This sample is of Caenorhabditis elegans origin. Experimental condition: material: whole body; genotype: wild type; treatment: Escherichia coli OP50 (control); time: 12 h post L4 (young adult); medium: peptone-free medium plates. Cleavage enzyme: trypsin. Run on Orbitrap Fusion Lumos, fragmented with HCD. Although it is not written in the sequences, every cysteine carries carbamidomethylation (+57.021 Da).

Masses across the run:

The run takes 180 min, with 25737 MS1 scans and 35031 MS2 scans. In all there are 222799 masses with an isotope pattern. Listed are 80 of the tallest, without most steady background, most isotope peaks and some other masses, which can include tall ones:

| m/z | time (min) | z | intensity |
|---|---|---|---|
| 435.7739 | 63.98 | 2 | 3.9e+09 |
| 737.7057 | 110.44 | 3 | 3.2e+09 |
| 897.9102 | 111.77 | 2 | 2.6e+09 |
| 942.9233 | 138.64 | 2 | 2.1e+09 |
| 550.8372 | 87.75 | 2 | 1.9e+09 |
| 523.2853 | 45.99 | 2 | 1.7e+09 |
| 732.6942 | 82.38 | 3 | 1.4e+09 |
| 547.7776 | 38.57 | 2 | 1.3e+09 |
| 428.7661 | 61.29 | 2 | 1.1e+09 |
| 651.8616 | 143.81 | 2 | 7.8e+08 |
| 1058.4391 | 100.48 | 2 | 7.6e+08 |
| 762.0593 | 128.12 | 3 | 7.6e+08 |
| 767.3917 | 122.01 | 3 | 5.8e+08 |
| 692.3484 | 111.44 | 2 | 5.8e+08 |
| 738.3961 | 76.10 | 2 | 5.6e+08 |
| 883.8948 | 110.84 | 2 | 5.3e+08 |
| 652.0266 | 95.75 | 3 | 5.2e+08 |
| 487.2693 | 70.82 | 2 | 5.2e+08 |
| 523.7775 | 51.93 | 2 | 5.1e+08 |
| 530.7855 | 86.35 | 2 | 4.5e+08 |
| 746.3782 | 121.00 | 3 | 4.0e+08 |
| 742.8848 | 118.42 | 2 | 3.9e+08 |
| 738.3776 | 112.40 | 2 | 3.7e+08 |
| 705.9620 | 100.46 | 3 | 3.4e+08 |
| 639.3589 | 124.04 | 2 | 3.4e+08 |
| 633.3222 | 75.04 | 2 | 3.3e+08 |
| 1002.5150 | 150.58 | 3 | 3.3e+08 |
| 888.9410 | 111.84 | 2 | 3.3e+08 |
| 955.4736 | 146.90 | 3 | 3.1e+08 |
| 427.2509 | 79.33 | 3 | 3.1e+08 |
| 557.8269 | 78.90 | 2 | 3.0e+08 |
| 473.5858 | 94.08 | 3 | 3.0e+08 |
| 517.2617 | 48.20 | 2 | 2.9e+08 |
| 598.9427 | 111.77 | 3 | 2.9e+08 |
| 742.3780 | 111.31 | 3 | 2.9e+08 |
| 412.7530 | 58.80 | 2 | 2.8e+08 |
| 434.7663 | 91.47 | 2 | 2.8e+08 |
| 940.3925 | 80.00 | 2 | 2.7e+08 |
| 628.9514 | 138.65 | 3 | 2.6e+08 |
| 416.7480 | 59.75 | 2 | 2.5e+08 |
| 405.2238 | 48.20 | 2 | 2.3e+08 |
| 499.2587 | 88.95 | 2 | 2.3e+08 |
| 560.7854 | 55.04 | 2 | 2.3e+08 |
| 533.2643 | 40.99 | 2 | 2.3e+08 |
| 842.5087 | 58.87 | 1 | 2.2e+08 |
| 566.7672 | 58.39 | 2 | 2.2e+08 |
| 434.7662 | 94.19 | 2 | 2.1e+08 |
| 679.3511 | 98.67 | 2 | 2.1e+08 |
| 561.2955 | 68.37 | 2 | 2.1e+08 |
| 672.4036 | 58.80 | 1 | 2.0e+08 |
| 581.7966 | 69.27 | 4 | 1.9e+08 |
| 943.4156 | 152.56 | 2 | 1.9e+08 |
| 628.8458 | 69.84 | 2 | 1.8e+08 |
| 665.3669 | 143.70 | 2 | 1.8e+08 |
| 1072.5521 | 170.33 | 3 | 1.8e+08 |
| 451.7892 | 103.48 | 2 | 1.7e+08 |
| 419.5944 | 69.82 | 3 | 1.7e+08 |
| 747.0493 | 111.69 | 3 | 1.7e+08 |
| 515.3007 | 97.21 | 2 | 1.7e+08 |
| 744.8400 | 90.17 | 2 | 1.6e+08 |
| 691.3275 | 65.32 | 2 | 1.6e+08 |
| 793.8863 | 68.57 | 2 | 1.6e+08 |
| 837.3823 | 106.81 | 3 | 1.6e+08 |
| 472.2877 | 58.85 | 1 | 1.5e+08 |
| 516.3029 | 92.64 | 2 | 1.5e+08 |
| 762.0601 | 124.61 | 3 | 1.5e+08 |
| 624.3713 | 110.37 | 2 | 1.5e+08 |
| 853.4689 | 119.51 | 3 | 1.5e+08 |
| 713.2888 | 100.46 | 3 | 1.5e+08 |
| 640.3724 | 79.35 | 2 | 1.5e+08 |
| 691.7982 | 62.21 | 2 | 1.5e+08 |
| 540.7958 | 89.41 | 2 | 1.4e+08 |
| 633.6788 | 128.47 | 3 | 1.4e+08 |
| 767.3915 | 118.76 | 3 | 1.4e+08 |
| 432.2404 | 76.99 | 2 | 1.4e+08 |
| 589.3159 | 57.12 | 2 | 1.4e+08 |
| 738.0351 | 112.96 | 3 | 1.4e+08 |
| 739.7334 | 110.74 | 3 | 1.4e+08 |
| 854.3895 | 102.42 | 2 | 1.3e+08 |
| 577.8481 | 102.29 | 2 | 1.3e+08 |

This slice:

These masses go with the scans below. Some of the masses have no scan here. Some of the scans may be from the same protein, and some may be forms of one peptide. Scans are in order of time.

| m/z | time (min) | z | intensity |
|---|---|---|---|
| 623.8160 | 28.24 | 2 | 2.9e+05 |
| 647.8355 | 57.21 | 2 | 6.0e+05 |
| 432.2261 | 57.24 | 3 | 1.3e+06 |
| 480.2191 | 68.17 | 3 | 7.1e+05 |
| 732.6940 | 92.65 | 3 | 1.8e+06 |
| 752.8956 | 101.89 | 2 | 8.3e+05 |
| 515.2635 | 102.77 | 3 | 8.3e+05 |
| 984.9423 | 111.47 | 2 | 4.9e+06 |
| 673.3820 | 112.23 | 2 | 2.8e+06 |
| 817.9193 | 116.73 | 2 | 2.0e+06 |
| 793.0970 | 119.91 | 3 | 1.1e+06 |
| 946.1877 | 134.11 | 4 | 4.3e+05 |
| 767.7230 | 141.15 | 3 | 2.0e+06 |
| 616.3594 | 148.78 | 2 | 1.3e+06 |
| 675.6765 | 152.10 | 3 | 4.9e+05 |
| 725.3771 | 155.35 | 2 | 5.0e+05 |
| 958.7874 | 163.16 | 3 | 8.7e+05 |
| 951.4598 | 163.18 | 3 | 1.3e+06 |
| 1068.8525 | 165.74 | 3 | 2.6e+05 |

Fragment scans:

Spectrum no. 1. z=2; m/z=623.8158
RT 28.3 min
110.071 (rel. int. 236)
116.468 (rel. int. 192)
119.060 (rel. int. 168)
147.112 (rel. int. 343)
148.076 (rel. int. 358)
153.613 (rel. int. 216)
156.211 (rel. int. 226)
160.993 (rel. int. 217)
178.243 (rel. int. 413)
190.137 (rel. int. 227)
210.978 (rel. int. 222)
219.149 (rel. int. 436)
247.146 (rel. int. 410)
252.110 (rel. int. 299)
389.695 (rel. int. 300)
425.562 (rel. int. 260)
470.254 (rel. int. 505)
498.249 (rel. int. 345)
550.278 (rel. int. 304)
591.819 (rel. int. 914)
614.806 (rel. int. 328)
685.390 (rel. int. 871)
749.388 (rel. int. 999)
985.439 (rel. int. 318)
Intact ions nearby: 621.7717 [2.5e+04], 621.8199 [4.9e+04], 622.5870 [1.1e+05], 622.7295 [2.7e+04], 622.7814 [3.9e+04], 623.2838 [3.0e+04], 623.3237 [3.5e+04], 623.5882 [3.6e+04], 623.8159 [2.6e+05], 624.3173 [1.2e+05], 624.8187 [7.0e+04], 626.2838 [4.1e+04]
Peptide: FVNHPSM[Oxidation]ATVK [moderate, 70%]
Protein: Uncharacterized protein ZK1073.1 (ZK1073.1, O02485), if the peptide is right
Matched peaks: y7 at 749.388 | precursor-CH4SO^2 at 591.819 | y7-CH4SO at 685.390 | a4 at 470.254 | a2 at 219.149 | b2 at 247.146 | b4 at 498.249 | y1 at 147.112 | precursor-H2O^2 at 614.806 | y10^2 at 550.278 | immonium H at 110.071

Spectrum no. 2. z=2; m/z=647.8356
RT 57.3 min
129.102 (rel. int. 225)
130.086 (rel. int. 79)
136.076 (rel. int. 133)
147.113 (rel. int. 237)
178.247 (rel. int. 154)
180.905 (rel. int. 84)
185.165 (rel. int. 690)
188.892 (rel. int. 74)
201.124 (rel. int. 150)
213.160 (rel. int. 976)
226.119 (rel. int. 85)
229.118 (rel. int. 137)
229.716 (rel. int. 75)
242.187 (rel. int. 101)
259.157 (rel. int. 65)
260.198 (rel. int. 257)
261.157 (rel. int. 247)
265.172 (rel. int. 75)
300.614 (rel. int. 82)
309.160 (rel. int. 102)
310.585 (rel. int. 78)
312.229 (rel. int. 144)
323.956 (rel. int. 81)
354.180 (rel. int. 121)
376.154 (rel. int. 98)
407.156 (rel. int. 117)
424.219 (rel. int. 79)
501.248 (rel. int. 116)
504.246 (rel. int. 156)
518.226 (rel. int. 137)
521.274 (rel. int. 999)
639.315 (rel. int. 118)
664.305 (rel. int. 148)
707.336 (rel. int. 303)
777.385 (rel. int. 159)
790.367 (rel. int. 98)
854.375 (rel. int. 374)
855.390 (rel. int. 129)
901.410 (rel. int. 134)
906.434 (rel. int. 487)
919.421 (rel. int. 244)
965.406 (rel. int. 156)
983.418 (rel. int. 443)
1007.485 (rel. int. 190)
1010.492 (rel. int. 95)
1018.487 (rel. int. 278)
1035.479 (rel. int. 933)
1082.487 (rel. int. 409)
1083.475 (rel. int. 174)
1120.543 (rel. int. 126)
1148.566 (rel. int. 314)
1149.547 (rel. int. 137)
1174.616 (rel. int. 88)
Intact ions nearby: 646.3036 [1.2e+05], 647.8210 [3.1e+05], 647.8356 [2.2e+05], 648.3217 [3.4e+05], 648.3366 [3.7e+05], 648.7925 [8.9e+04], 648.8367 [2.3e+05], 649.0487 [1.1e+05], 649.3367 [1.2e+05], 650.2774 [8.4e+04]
Peptide: SRQEYLEELK [very strong, 99%]
Protein: Uncharacterized protein ZK1073.1 (ZK1073.1, O02485)
Matched peaks: b8 at 1035.479 | b7 at 906.434 | b9 at 1148.566 | y2 at 260.198 | y1 at 147.113 | y1-H2O at 129.102 | a8 at 1007.485 | b6 at 777.385 | b5 at 664.305 | immonium Y at 136.076 | precursor-NH3^2 at 639.315 | b4 at 501.248 | y2-H2O at 242.187 | y1-NH3 at 130.086
Probable second peptide in the scan: VLVEM[Oxidation]GEPYNK/2 at m/z 647.82, with b2 at 213.160 | y2 at 261.157 | b3 at 312.229 | y3 at 424.219 | y4 at 521.274 | y6 at 707.336 | y7 at 854.375 | y8 at 983.418 | y9 at 1082.487

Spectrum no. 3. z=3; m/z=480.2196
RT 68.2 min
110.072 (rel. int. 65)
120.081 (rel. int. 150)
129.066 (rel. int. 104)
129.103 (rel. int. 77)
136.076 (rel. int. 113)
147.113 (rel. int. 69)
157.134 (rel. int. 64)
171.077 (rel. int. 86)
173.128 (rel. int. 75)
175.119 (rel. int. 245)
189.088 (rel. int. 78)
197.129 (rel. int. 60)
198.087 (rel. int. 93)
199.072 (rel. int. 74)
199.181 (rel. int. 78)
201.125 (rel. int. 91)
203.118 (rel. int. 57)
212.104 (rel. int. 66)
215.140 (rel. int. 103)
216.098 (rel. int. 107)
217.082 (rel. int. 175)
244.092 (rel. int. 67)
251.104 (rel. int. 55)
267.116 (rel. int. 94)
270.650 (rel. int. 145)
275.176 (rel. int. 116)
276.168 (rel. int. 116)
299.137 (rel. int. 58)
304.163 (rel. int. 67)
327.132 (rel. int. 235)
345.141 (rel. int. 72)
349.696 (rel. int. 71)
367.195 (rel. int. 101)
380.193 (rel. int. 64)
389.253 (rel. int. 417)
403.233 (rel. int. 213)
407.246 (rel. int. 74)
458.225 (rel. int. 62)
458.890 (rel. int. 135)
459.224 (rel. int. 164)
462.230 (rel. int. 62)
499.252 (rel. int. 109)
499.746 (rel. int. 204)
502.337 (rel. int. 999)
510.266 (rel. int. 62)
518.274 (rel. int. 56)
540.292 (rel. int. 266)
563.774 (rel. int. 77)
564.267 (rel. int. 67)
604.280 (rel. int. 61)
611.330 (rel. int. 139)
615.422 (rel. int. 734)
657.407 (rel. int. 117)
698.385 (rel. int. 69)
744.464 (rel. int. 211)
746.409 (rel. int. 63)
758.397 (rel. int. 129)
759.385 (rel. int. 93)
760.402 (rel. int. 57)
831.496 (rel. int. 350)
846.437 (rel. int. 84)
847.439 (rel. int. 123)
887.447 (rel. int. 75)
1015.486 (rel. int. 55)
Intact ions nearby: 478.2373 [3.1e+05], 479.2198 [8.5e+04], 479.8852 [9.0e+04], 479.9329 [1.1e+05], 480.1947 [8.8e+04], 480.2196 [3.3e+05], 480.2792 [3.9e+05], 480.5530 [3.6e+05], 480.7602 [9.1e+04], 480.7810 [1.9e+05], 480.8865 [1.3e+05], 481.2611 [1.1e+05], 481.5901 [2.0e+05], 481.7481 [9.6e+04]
Peptide: M[Oxidation]FEQEFAHVER [very strong, 99%]
Protein: L-type lectin-like domain-containing protein (ile-2, Q22170)
Matched peaks: y4 at 540.292 | y1 at 175.119 | y3 at 403.233 | y8-NH3^2 at 499.746 | precursor-CH4SO^3 M+1 at 459.224 | immonium F at 120.081 | y4^2 at 270.650 | y5 at 611.330 | precursor-CH4SO^3 at 458.890 | y6 at 758.397 | y8-H2O^2 at 499.252 | a2 at 267.116 | y9-H2O^2 at 563.774 | y7 at 887.447 | y2 at 304.163 | y9-NH3^2 at 564.267 | immonium H at 110.072
Probable second peptide in the scan: GASEIILTR/2 at m/z 480.28, with b2 at 129.066 | b3 at 216.098 | y2 at 276.168 | b4 at 345.141 | y3 at 389.253 | b5 at 458.225 | y4 at 502.337 | y5 at 615.422 | y6 at 744.464 | y7 at 831.496

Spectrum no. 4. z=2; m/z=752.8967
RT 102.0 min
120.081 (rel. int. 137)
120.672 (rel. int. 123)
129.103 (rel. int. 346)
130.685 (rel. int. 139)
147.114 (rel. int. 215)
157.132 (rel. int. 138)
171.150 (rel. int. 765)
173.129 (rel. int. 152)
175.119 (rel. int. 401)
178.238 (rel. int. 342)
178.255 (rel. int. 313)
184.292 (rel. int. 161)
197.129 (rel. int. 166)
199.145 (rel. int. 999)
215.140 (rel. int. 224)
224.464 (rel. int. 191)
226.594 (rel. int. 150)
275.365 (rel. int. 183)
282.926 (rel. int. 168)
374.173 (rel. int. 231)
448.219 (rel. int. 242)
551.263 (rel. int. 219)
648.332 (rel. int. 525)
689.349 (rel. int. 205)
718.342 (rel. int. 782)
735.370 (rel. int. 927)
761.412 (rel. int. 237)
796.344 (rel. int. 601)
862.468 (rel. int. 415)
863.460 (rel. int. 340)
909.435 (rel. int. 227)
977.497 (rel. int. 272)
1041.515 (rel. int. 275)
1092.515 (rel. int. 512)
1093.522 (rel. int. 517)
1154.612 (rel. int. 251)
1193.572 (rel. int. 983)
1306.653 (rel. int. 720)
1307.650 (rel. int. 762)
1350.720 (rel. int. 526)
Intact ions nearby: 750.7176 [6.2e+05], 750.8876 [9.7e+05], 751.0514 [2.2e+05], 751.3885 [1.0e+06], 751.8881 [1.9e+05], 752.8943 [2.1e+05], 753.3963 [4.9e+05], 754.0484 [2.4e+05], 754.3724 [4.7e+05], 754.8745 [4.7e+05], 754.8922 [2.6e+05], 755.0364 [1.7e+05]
Peptide: VVLTDDTLSISGER [very strong, 99%]
Protein: SHSP domain-containing protein (CELE_ZK1128.7, G5EF99)
Matched peaks: b2 at 199.145 | y11 at 1193.572 | a2 at 171.150 | y12 M+1 at 1307.650 | y12 at 1306.653 | y6 at 648.332 | y10 M+1 at 1093.522 | y10 at 1092.515 | y8 at 862.468 | y1 at 175.119 | y9 at 977.497 | y4 at 448.219 | y7 at 761.412 | int LT at 215.140 | int LT-H2O at 197.129

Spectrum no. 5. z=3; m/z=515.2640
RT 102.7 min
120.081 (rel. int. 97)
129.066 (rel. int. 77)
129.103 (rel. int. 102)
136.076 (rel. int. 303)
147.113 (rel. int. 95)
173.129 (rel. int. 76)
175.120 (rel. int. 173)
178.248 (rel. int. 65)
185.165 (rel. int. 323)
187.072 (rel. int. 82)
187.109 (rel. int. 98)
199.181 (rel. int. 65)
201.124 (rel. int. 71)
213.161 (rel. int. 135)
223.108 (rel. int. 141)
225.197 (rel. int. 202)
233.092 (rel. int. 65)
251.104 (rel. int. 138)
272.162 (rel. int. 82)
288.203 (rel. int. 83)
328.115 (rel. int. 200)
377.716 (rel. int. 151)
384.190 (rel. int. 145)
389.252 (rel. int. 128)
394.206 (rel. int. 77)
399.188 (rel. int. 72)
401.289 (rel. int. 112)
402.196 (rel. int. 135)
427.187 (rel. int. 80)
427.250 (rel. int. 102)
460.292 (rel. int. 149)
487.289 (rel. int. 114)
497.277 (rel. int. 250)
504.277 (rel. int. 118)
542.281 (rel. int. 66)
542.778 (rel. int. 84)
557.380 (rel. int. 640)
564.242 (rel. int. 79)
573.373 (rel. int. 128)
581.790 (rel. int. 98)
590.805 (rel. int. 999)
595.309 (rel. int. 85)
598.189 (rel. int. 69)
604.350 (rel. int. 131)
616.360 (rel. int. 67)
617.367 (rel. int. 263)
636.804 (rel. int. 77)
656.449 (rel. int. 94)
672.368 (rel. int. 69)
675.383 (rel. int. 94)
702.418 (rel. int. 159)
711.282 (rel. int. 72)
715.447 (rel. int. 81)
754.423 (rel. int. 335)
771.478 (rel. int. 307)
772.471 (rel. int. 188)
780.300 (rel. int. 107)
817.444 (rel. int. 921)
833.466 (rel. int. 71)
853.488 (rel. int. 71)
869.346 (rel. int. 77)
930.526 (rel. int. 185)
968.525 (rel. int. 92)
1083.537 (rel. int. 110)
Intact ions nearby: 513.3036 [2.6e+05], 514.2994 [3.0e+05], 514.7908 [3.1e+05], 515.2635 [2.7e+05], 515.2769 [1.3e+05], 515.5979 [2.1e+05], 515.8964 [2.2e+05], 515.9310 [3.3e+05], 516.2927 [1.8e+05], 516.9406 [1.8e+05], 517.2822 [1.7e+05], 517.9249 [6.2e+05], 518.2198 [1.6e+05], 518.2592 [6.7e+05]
Peptide: YSIPDDVHLDTIR [very strong, 99%]
Protein: SHSP domain-containing protein (CELE_ZK1128.7, G5EF99)
Matched peaks: y10^2 at 590.805 | y6 at 754.423 | immonium Y at 136.076 | y5 at 617.367 | int PDD at 328.115 | y1 at 175.120 | y6^2 at 377.716 | a2 at 223.108 | b2 at 251.104 | y3 at 389.252 | y4 at 504.277 | y9 at 1083.537 | y7^2 at 427.250 | y10-H2O^2 at 581.790 | y8 at 968.525 | y9^2 M+1 at 542.778 | y2 at 288.203 | int PDDV at 427.187 | int PDDVH at 564.242 | y10^3 at 394.206 | y7 at 853.488 | y9^2 at 542.281 | b2-H2O at 233.092

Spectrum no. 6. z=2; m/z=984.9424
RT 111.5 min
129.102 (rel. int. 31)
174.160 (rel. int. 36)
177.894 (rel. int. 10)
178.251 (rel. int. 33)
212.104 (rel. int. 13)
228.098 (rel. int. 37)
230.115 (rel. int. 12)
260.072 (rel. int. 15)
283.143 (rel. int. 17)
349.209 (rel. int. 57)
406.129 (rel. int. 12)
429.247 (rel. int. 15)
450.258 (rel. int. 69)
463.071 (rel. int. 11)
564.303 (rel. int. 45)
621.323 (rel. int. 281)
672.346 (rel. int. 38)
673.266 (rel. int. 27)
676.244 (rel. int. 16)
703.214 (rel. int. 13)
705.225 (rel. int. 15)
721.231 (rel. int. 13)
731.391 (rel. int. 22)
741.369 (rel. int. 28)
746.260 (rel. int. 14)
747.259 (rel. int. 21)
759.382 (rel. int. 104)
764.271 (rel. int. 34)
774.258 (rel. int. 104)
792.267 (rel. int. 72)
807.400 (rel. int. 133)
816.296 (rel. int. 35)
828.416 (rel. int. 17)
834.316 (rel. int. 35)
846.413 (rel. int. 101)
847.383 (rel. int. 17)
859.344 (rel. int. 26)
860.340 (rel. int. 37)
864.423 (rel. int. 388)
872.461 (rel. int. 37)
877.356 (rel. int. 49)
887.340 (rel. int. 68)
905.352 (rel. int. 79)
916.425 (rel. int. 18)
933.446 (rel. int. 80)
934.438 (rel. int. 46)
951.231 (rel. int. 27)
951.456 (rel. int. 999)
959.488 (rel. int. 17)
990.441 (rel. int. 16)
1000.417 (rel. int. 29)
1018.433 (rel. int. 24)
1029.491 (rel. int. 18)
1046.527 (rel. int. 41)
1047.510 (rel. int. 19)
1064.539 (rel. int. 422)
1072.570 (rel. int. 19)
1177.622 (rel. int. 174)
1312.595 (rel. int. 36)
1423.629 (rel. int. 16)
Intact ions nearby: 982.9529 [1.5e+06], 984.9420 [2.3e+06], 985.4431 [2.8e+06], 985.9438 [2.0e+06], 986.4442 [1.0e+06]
Peptide: no reliable match

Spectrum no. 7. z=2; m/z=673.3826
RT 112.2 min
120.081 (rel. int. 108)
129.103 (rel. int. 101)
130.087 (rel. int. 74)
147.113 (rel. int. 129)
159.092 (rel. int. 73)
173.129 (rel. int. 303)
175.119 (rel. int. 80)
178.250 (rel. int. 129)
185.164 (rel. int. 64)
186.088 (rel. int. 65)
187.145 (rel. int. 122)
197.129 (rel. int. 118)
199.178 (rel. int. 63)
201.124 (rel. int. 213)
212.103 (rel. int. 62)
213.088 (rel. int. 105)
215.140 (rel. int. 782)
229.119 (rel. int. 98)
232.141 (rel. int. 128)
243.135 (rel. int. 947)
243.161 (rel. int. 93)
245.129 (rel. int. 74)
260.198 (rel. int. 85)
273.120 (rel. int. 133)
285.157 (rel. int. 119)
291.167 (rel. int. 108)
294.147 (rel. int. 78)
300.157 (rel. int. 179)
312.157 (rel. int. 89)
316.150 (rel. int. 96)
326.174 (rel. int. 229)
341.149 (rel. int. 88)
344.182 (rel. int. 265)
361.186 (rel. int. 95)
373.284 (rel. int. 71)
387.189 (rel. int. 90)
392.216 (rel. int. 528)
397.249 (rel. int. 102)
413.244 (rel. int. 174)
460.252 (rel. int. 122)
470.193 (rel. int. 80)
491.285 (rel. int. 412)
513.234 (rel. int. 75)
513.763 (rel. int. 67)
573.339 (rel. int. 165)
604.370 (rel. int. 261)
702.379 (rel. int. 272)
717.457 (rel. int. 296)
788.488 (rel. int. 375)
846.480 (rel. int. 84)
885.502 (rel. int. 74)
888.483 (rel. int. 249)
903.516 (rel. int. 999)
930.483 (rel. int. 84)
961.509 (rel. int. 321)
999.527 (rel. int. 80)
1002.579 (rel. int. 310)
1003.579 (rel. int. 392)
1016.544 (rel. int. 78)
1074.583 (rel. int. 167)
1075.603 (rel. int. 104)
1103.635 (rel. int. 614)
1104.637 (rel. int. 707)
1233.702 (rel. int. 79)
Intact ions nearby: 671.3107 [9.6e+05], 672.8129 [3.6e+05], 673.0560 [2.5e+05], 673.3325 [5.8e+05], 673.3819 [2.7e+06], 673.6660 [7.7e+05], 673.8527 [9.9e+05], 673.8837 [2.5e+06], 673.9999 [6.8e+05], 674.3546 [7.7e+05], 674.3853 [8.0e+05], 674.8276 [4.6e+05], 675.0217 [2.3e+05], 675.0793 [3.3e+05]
Peptide: LETVDALLVTGSK [very strong, 99%]
Protein: Uncharacterized protein ZK1073.1 (ZK1073.1, O02485)
Matched peaks: y9 at 903.516 | b2 at 243.135 | a2 at 215.140 | y11 M+1 at 1104.637 | y11 at 1103.635 | y4 at 392.216 | y5 at 491.285 | y10 M+1 at 1003.579 | y8 at 788.488 | y10 at 1002.579 | int TV-CO at 173.129 | y7 at 717.457 | b3 at 344.182 | y6 at 604.370 | b3-H2O at 326.174 | int TV at 201.124 | int DAL at 300.157 | int DALL at 413.244 | y1 at 147.113 | y3 at 291.167 | y1-H2O at 129.103 | int TVD at 316.150 | int TVDA at 387.189 | y9-H2O at 885.502 | y1-NH3 at 130.087

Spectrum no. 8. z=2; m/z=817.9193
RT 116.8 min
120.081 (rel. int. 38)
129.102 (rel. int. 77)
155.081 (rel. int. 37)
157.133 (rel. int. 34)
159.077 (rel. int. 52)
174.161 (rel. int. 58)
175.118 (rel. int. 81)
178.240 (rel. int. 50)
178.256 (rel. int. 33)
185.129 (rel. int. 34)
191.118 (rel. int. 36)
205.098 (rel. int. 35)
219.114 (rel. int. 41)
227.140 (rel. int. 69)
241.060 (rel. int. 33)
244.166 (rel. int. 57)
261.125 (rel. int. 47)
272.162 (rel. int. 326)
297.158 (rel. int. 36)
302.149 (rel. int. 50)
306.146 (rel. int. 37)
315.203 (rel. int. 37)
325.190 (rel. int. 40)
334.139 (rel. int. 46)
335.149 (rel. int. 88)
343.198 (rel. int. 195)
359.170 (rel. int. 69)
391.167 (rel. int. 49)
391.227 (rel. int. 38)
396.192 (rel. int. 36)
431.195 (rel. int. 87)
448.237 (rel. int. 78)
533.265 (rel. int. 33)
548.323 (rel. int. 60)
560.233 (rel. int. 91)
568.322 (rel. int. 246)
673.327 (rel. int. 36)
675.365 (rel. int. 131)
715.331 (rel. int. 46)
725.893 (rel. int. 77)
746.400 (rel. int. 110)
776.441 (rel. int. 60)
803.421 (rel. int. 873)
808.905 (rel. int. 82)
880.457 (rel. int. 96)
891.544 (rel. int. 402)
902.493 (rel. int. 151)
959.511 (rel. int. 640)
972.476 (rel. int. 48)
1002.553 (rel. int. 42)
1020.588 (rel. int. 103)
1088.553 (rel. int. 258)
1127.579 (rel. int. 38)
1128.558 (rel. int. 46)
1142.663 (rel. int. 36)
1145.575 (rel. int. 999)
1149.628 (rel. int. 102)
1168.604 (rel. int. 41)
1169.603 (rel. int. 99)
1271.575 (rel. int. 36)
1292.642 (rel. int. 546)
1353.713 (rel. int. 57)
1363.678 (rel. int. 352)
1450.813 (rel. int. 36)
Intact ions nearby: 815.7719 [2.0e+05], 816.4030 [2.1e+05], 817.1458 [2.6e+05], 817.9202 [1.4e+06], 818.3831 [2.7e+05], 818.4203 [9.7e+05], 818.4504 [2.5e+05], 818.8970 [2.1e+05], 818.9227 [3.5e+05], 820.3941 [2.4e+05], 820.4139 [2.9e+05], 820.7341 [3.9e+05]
Peptide: SAIAFGEGVGANIICR [very strong, 99%]
Protein: Uncharacterized protein ZK1073.1 (ZK1073.1, O02485)
Matched peaks: y11 at 1145.575 | y7 at 803.421 | y9 at 959.511 | y12 at 1292.642 | y13 at 1363.678 | b3 at 272.162 | y10 at 1088.553 | b4 at 343.198 | y8 at 902.493 | y5 at 675.365 | y6 at 746.400 | b13-H2O at 1169.603 | y2 at 335.149 | y1 at 175.118 | y3 at 448.237 | a3 at 244.166 | b2 at 159.077 | int FGE at 334.139 | y11-NH3 at 1128.558 | int AF at 219.114 | b4-H2O at 325.190 | immonium F at 120.081 | a4 at 315.203 | int AF-CO at 191.118 | int FG at 205.098 | int AI at 185.129 | int AI-CO at 157.133

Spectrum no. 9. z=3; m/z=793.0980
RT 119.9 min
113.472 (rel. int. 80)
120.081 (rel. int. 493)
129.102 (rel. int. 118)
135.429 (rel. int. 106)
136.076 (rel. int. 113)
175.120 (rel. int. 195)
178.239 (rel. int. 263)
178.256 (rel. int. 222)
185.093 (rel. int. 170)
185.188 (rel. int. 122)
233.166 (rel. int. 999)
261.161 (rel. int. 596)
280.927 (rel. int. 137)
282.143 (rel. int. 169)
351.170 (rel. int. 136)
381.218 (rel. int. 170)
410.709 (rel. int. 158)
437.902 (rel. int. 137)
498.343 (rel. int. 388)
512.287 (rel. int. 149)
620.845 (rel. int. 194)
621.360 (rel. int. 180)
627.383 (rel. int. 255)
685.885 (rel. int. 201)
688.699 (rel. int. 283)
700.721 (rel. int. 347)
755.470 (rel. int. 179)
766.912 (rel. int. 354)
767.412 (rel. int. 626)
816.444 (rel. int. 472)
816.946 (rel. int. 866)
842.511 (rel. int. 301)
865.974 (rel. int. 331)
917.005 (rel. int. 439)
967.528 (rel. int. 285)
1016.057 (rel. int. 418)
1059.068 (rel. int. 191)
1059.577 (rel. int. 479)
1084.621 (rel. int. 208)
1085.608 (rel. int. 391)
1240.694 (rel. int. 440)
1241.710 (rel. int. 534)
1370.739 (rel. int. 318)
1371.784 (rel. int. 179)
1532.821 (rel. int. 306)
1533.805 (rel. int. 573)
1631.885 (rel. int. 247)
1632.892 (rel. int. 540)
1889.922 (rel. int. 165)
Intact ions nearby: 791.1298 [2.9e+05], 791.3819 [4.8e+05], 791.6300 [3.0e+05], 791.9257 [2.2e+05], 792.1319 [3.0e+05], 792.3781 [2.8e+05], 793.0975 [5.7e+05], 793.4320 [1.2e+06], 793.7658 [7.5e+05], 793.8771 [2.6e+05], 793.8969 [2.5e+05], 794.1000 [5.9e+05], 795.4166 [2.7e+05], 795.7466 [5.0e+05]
Peptide: FLSPTTVVYEGVNQSKEPLLR [very strong, 99%]
Protein: Eukaryotic translation initiation factor 3 subunit L (eif-3.L, Q95QW0)
Matched peaks: a2 at 233.166 | y14^2 M+1 at 816.946 | y13^2 M+1 at 767.412 | b2 at 261.161 | immonium F at 120.081 | y14^2 at 816.444 | y11 at 1240.694 | y4 at 498.343 | y13^2 at 766.912 | y15^2 at 865.974 | y13 at 1532.821 | y7 at 842.511 | y5 at 627.383 | y14 at 1631.885 | y9 at 1084.621 | y1 at 175.120 | y11^2 at 620.845 | y19^2 at 1059.068 | y6 at 755.470 | int SP at 185.093 | immonium Y at 136.076

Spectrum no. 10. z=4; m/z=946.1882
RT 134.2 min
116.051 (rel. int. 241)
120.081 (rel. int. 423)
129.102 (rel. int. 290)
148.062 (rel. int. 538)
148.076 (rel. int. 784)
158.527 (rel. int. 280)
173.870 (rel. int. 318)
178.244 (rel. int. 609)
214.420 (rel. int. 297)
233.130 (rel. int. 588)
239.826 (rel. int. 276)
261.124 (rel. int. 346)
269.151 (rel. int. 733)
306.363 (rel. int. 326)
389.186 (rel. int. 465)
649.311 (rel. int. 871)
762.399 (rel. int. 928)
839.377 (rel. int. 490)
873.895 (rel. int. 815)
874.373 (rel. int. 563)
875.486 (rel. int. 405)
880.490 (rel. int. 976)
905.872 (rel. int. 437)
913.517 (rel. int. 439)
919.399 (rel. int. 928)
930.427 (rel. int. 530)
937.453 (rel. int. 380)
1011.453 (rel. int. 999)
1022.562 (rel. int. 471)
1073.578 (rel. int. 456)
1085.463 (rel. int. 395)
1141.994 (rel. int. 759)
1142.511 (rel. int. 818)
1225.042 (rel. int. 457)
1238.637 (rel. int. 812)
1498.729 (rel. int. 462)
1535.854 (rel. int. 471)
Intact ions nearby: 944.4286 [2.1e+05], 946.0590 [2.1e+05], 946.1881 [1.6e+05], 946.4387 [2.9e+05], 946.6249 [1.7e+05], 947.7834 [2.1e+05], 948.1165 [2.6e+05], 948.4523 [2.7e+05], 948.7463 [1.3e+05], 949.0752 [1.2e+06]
Peptide: TSTPGHCIDAHSAEVNCLAFNPYSEFILATGSADK as its M+1 isotope [strong, 90%]
Protein: Probable histone-binding protein lin-53 (lin-53, P90916)
Matched peaks: b19^2 at 1011.453 | y8 at 762.399 | b17^2 at 919.399 | y7 at 649.311 | y12 at 1238.637 | b21^2 at 1141.994 | b16^2 at 839.377 | y10 at 1022.562 | y14 at 1498.729 | immonium F at 120.081 | y9 at 875.486 | y1-H2O at 129.102

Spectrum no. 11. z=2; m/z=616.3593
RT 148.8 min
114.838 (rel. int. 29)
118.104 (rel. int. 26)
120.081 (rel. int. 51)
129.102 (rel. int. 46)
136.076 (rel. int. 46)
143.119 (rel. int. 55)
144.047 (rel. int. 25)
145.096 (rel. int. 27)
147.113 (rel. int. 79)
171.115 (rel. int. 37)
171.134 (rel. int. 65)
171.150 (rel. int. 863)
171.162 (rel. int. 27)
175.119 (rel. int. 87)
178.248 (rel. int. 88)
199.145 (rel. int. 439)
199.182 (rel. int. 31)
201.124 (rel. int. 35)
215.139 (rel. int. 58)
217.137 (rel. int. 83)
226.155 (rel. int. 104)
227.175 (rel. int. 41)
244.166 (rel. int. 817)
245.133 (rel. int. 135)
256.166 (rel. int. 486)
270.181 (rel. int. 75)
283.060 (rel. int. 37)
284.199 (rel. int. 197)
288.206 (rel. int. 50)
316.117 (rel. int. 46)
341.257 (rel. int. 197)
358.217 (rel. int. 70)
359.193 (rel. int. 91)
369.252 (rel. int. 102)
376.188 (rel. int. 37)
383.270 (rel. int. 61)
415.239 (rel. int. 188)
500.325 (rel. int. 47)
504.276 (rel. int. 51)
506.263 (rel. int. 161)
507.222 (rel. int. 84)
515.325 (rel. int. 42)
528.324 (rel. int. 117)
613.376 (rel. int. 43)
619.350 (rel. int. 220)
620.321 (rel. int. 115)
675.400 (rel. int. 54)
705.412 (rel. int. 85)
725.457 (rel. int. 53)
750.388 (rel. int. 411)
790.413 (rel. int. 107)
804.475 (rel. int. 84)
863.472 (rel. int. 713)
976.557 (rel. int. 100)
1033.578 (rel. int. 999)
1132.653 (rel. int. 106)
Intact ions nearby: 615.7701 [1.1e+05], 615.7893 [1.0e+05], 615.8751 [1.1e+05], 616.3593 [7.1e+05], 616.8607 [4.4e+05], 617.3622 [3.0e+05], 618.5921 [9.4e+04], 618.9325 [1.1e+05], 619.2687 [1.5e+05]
Peptide: VVGILMIFDPK [very strong, 99%]
Protein: Secreted protein (perm-2, O44145)
Matched peaks: y9 at 1033.578 | a2 at 171.150 | y2 at 244.166 | y7 at 863.472 | b3 at 256.166 | b2 at 199.145 | y6 at 750.388 | y5 at 619.350 | a4 at 341.257 | int GIL at 284.199 | int GILM at 415.239 | y4 at 506.263 | int LM at 245.133 | y10 at 1132.653 | y2-H2O at 226.155 | b4 at 369.252 | y8 at 976.557 | y3 at 359.193 | int LM-CO at 217.137 | y1 at 147.113 | int VGI at 270.181 | int ILM at 358.217 | int GI-CO at 143.119 | immonium F at 120.081 | y1-H2O at 129.102 | b6 at 613.376 | int IL at 227.175 | int GI at 171.115 | int IFD at 376.188 | int IL-CO at 199.182

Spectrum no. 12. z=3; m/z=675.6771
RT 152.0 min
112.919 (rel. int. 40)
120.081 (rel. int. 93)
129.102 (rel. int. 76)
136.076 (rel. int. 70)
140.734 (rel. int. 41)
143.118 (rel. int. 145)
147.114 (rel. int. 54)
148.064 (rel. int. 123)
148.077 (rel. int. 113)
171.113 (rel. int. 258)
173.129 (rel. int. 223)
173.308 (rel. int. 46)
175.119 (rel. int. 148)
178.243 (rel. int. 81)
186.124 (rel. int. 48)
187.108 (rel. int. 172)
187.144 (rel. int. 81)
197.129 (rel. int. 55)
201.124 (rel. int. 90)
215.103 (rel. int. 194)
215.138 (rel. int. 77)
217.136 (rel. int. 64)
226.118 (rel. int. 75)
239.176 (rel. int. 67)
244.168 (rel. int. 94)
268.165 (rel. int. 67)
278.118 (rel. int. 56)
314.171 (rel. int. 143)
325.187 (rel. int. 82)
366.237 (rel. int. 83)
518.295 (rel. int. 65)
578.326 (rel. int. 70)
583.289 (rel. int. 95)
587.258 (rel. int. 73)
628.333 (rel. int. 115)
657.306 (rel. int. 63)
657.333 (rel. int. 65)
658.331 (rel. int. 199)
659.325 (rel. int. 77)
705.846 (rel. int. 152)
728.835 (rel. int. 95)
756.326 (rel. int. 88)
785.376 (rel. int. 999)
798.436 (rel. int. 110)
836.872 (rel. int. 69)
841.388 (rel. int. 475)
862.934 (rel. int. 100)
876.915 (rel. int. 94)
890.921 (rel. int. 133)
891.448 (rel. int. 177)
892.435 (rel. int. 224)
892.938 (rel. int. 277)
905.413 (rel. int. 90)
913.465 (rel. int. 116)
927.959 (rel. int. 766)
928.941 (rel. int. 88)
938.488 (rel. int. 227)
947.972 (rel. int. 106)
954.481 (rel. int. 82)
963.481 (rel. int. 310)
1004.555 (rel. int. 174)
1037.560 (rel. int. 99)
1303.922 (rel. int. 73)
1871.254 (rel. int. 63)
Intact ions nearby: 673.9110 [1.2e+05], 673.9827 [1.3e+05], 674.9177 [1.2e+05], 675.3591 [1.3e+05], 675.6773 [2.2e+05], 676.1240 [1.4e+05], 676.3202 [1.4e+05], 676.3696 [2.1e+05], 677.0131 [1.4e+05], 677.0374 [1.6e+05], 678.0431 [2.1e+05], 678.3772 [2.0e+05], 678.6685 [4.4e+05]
Peptide: VAATLPSDEELRDFDVLI with a sodium ion in place of a proton (+21.982 Da) (unlocalised) [weak, 40%]
Protein: NADH dehydrogenase [ubiquinone] 1 beta subcomplex subunit 11, mitochondrial (ndub-11, O44509), if the peptide is right
Matched peaks: y13^2 at 785.376 | y16^2 at 927.959 | b15^2 at 841.388 | y17^2 at 963.481 | y15^2 M+1 at 892.938 | b2 at 171.113 | y15^2 at 892.435 | a2 at 143.118 | b16^2 at 890.921 | y5 at 628.333 | immonium F at 120.081 | b4-H2O at 325.187 | y17-H2O^2 at 954.481 | int TL-CO at 187.144 | int TL at 215.138 | int TL-H2O at 197.129

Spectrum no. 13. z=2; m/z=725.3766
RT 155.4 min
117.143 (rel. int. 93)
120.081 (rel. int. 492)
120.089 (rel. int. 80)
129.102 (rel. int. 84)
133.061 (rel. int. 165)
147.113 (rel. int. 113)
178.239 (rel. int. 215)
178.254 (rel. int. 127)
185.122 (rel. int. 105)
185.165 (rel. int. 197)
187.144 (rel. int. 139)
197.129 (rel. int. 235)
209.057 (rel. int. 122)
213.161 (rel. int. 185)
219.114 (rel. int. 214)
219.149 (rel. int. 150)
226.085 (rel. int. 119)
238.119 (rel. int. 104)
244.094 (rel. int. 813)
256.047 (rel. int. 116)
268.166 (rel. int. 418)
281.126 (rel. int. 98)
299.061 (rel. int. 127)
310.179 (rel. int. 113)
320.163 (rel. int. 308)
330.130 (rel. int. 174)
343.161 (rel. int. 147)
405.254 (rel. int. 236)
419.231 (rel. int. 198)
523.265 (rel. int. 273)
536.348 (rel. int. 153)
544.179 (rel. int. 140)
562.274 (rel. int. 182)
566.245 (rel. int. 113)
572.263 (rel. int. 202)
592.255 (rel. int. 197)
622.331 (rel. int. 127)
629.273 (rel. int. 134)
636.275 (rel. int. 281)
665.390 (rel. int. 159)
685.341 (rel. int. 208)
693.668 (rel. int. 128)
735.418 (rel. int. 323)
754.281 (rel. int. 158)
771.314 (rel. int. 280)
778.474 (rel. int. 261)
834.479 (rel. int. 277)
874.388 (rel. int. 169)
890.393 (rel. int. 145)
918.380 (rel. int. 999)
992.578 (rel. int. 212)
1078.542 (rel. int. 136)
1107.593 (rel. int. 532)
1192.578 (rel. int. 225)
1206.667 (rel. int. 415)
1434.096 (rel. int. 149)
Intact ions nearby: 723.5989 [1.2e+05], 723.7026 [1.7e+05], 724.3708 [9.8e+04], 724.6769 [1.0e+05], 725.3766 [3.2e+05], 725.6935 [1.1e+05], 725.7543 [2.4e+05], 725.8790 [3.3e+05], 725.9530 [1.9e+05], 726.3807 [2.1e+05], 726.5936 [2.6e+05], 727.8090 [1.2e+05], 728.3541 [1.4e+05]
Peptide: DQVDDVIELLYK [very strong, 99%]
Protein: Ig-like domain-containing protein (mrps-27, G5ECC9)
Matched peaks: b2 at 244.094 | y9 at 1107.593 | y10 at 1206.667 | y6 at 778.474 | y3-H2O at 405.254 | y8 at 992.578 | int VDD at 330.130 | y5 at 665.390 | y4 at 536.348 | b3 at 343.161 | b2-H2O at 226.085 | y2 at 310.179 | y1 at 147.113 | y1-H2O at 129.102

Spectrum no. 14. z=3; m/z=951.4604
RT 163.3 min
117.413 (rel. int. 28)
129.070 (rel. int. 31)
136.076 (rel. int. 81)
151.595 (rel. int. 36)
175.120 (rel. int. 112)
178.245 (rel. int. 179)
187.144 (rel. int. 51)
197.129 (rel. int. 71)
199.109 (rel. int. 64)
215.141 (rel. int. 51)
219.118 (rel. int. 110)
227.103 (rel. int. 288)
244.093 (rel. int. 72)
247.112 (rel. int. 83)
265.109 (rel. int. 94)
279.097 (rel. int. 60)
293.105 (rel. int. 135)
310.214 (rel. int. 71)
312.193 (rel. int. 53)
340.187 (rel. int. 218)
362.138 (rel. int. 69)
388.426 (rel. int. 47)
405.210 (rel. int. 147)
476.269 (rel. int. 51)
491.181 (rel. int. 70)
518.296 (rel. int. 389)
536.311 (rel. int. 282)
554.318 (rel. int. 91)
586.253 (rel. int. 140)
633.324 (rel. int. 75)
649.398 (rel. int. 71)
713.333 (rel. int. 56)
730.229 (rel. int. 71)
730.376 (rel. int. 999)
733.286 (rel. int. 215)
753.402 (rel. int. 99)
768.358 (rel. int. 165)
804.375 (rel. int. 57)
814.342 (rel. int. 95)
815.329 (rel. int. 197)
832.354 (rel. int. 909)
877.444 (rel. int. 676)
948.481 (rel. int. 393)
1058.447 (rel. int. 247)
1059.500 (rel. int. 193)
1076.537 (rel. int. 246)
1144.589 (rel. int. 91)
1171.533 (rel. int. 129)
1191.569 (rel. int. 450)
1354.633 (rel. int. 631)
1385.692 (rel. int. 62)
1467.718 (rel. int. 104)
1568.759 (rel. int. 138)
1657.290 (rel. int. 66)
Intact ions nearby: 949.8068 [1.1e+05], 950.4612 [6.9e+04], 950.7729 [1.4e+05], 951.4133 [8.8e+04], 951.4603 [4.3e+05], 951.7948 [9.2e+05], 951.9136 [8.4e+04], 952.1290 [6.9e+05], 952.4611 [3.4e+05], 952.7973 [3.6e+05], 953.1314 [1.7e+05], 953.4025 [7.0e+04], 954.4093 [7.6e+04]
Peptide: M[Oxidation]VDEQNVPEILTLYDQAFPDLTER [very strong, 99%]
Protein: Eukaryotic translation initiation factor 3 subunit L (eif-3.L, Q95QW0)
Matched peaks: y6 at 730.376 | b7 at 832.354 | y7 at 877.444 | y11 at 1354.633 | y10 at 1191.569 | y8 at 948.481 | y4 at 518.296 | int PE at 227.103 | b9 at 1058.447 | y9 at 1076.537 | int PEI at 340.187 | b6 at 733.286 | b7-NH3 at 815.329 | b7-CH4SO at 768.358 | y3 at 405.210 | y13 at 1568.759 | b10 at 1171.533 | y1 at 175.120 | a2 at 219.118 | y12 at 1467.718 | b7-H2O at 814.342 | int PEILT at 554.318 | b2 at 247.112 | immonium Y at 136.076 | y5 at 633.324 | int DQ at 244.093 | int VP at 197.129 | b4 at 491.181 | b3 at 362.138 | int PE-CO at 199.109 | int YD at 279.097 | int LT at 215.141 | int LT-CO at 187.144

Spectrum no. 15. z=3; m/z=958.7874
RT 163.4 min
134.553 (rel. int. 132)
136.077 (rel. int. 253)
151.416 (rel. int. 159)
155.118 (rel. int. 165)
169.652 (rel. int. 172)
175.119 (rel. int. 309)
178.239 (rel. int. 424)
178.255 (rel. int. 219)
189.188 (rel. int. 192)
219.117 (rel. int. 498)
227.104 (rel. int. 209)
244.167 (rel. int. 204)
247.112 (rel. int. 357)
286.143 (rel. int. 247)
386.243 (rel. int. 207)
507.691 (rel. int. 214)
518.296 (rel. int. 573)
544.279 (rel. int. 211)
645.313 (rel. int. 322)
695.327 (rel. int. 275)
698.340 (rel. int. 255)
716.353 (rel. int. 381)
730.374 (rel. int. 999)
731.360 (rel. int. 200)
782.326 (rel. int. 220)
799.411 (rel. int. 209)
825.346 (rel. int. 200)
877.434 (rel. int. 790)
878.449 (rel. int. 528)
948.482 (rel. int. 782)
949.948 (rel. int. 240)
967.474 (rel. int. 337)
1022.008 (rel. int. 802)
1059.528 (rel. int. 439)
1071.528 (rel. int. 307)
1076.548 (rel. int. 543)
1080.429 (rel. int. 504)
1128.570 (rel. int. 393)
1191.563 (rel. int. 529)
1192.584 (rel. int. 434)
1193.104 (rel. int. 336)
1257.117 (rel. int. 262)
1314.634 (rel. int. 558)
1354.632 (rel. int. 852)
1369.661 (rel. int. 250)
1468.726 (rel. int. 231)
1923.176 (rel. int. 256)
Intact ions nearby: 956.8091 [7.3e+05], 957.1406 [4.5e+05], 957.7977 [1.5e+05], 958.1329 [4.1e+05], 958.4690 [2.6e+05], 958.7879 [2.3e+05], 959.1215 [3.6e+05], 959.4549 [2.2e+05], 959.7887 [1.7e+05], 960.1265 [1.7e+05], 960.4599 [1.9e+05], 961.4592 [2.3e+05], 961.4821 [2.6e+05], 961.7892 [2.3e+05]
Relative to scan 14, this peptide measures about 21.98 Da heavier. Recurring here: that scan's y1, y4, y6, y7, y8, y9, y10 and y11. Moved by the same mass: that scan's b9 to 1080.429.
Peptide: M[Oxidation]VDEQNVPEILTLYDQAFPDLTER + a sodium ion in place of a proton (+21.982 Da) (site open) [strong, 90%]
Protein: Eukaryotic translation initiation factor 3 subunit L (eif-3.L, Q95QW0)
Matched peaks: y6 at 730.374 | y11 at 1354.632 | y17^2 at 1022.008 | y7 at 877.434 | y8 at 948.482 | y4 at 518.296 | y22^2 at 1314.634 | y9 at 1076.548 | y10 at 1191.563 | b9 at 1080.429 | a2 at 219.117 | y9-NH3 at 1059.528 | y20^2 at 1192.584 | y19^2 at 1128.570 | b2 at 247.112 | y1 at 175.119 | y18^2 at 1071.528 | y21^2 at 1257.117 | immonium Y at 136.077

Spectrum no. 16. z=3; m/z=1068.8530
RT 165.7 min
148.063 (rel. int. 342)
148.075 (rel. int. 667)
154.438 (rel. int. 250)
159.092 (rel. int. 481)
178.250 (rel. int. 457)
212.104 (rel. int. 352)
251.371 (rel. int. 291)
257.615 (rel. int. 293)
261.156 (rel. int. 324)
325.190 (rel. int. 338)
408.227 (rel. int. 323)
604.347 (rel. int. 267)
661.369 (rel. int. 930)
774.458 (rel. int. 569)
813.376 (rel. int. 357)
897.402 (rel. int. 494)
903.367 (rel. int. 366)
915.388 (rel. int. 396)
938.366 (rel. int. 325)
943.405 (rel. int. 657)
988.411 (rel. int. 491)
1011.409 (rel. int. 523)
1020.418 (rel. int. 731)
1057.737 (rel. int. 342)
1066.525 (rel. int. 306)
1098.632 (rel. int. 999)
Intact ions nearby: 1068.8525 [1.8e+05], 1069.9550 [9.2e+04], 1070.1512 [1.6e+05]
Peptide: VTGSTGDLFGDGM[Oxidation]AIWYTSEPNILGPVFGGK as its M+2 isotope [weak, 60%]
Protein: L-type lectin-like domain-containing protein (ile-2, Q22170), if the peptide is right
Matched peaks: y11 at 1098.632 | y7 at 661.369 | y8 at 774.458 | immonium W at 159.092 | int PNI at 325.190 | y3 at 261.156 | y4 at 408.227 | y6 at 604.347

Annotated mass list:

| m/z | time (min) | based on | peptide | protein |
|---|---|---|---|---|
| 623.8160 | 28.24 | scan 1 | FVNHPSM[Oxidation]ATVK (uncertain) | ZK1073.1, if the peptide is right |
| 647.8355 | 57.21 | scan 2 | SRQEYLEELK | ZK1073.1 |
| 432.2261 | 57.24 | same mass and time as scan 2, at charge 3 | SRQEYLEELK | ZK1073.1 |
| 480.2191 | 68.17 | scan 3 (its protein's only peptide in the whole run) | M[Oxidation]FEQEFAHVER | ile-2 (rests on one peptide) |
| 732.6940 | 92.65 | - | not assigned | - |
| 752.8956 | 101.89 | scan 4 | VVLTDDTLSISGER | SHSP domain-containing protein (G5EF99) |
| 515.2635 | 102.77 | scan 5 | YSIPDDVHLDTIR | SHSP domain-containing protein (G5EF99) |
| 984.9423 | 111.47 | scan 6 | not assigned | - |
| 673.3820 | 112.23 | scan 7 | LETVDALLVTGSK | ZK1073.1 |
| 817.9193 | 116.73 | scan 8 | SAIAFGEGVGANIICR | ZK1073.1 |
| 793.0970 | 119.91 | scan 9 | FLSPTTVVYEGVNQSKEPLLR | eif-3.L |
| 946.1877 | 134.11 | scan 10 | TSTPGHCIDAHSAEVNCLAFNPYSEFILATGSADK as its M+1 isotope | lin-53 |
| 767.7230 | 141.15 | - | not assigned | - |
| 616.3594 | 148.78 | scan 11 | VVGILMIFDPK | perm-2 |
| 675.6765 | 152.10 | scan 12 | VAATLPSDEELRDFDVLI + a sodium ion in place of a proton (+21.982 Da) (site open) (only a guess) | ndub-11, if the peptide is right |
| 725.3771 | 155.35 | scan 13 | DQVDDVIELLYK | mrps-27 |
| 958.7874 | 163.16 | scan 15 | M[Oxidation]VDEQNVPEILTLYDQAFPDLTER and a sodium ion in place of a proton (+21.982 Da), position not fixed by the fragments | eif-3.L |
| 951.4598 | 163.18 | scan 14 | M[Oxidation]VDEQNVPEILTLYDQAFPDLTER | eif-3.L |
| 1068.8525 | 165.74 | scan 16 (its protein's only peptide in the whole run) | VTGSTGDLFGDGM[Oxidation]AIWYTSEPNILGPVFGGK as its M+2 isotope (uncertain) | ile-2, if the peptide is right (rests on one peptide) |

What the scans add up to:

- Scans 2, 7 and 8: 3 peptides of Uncharacterized protein ZK1073.1 (ZK1073.1, O02485). These scans cover residues 107-122, 183-192 and 221-233 of its 325 residues. Scan 1 may belong here too.
- Scans 4 and 5: 2 peptides of SHSP domain-containing protein (CELE_ZK1128.7, G5EF99). These scans cover residues 120-133 and 151-163 of its 205 residues.
- Scans 9, 14 and 15: 2 peptides of Eukaryotic translation initiation factor 3 subunit L (eif-3.L, Q95QW0). These scans cover residues 46-69 and 392-412 of its 537 residues.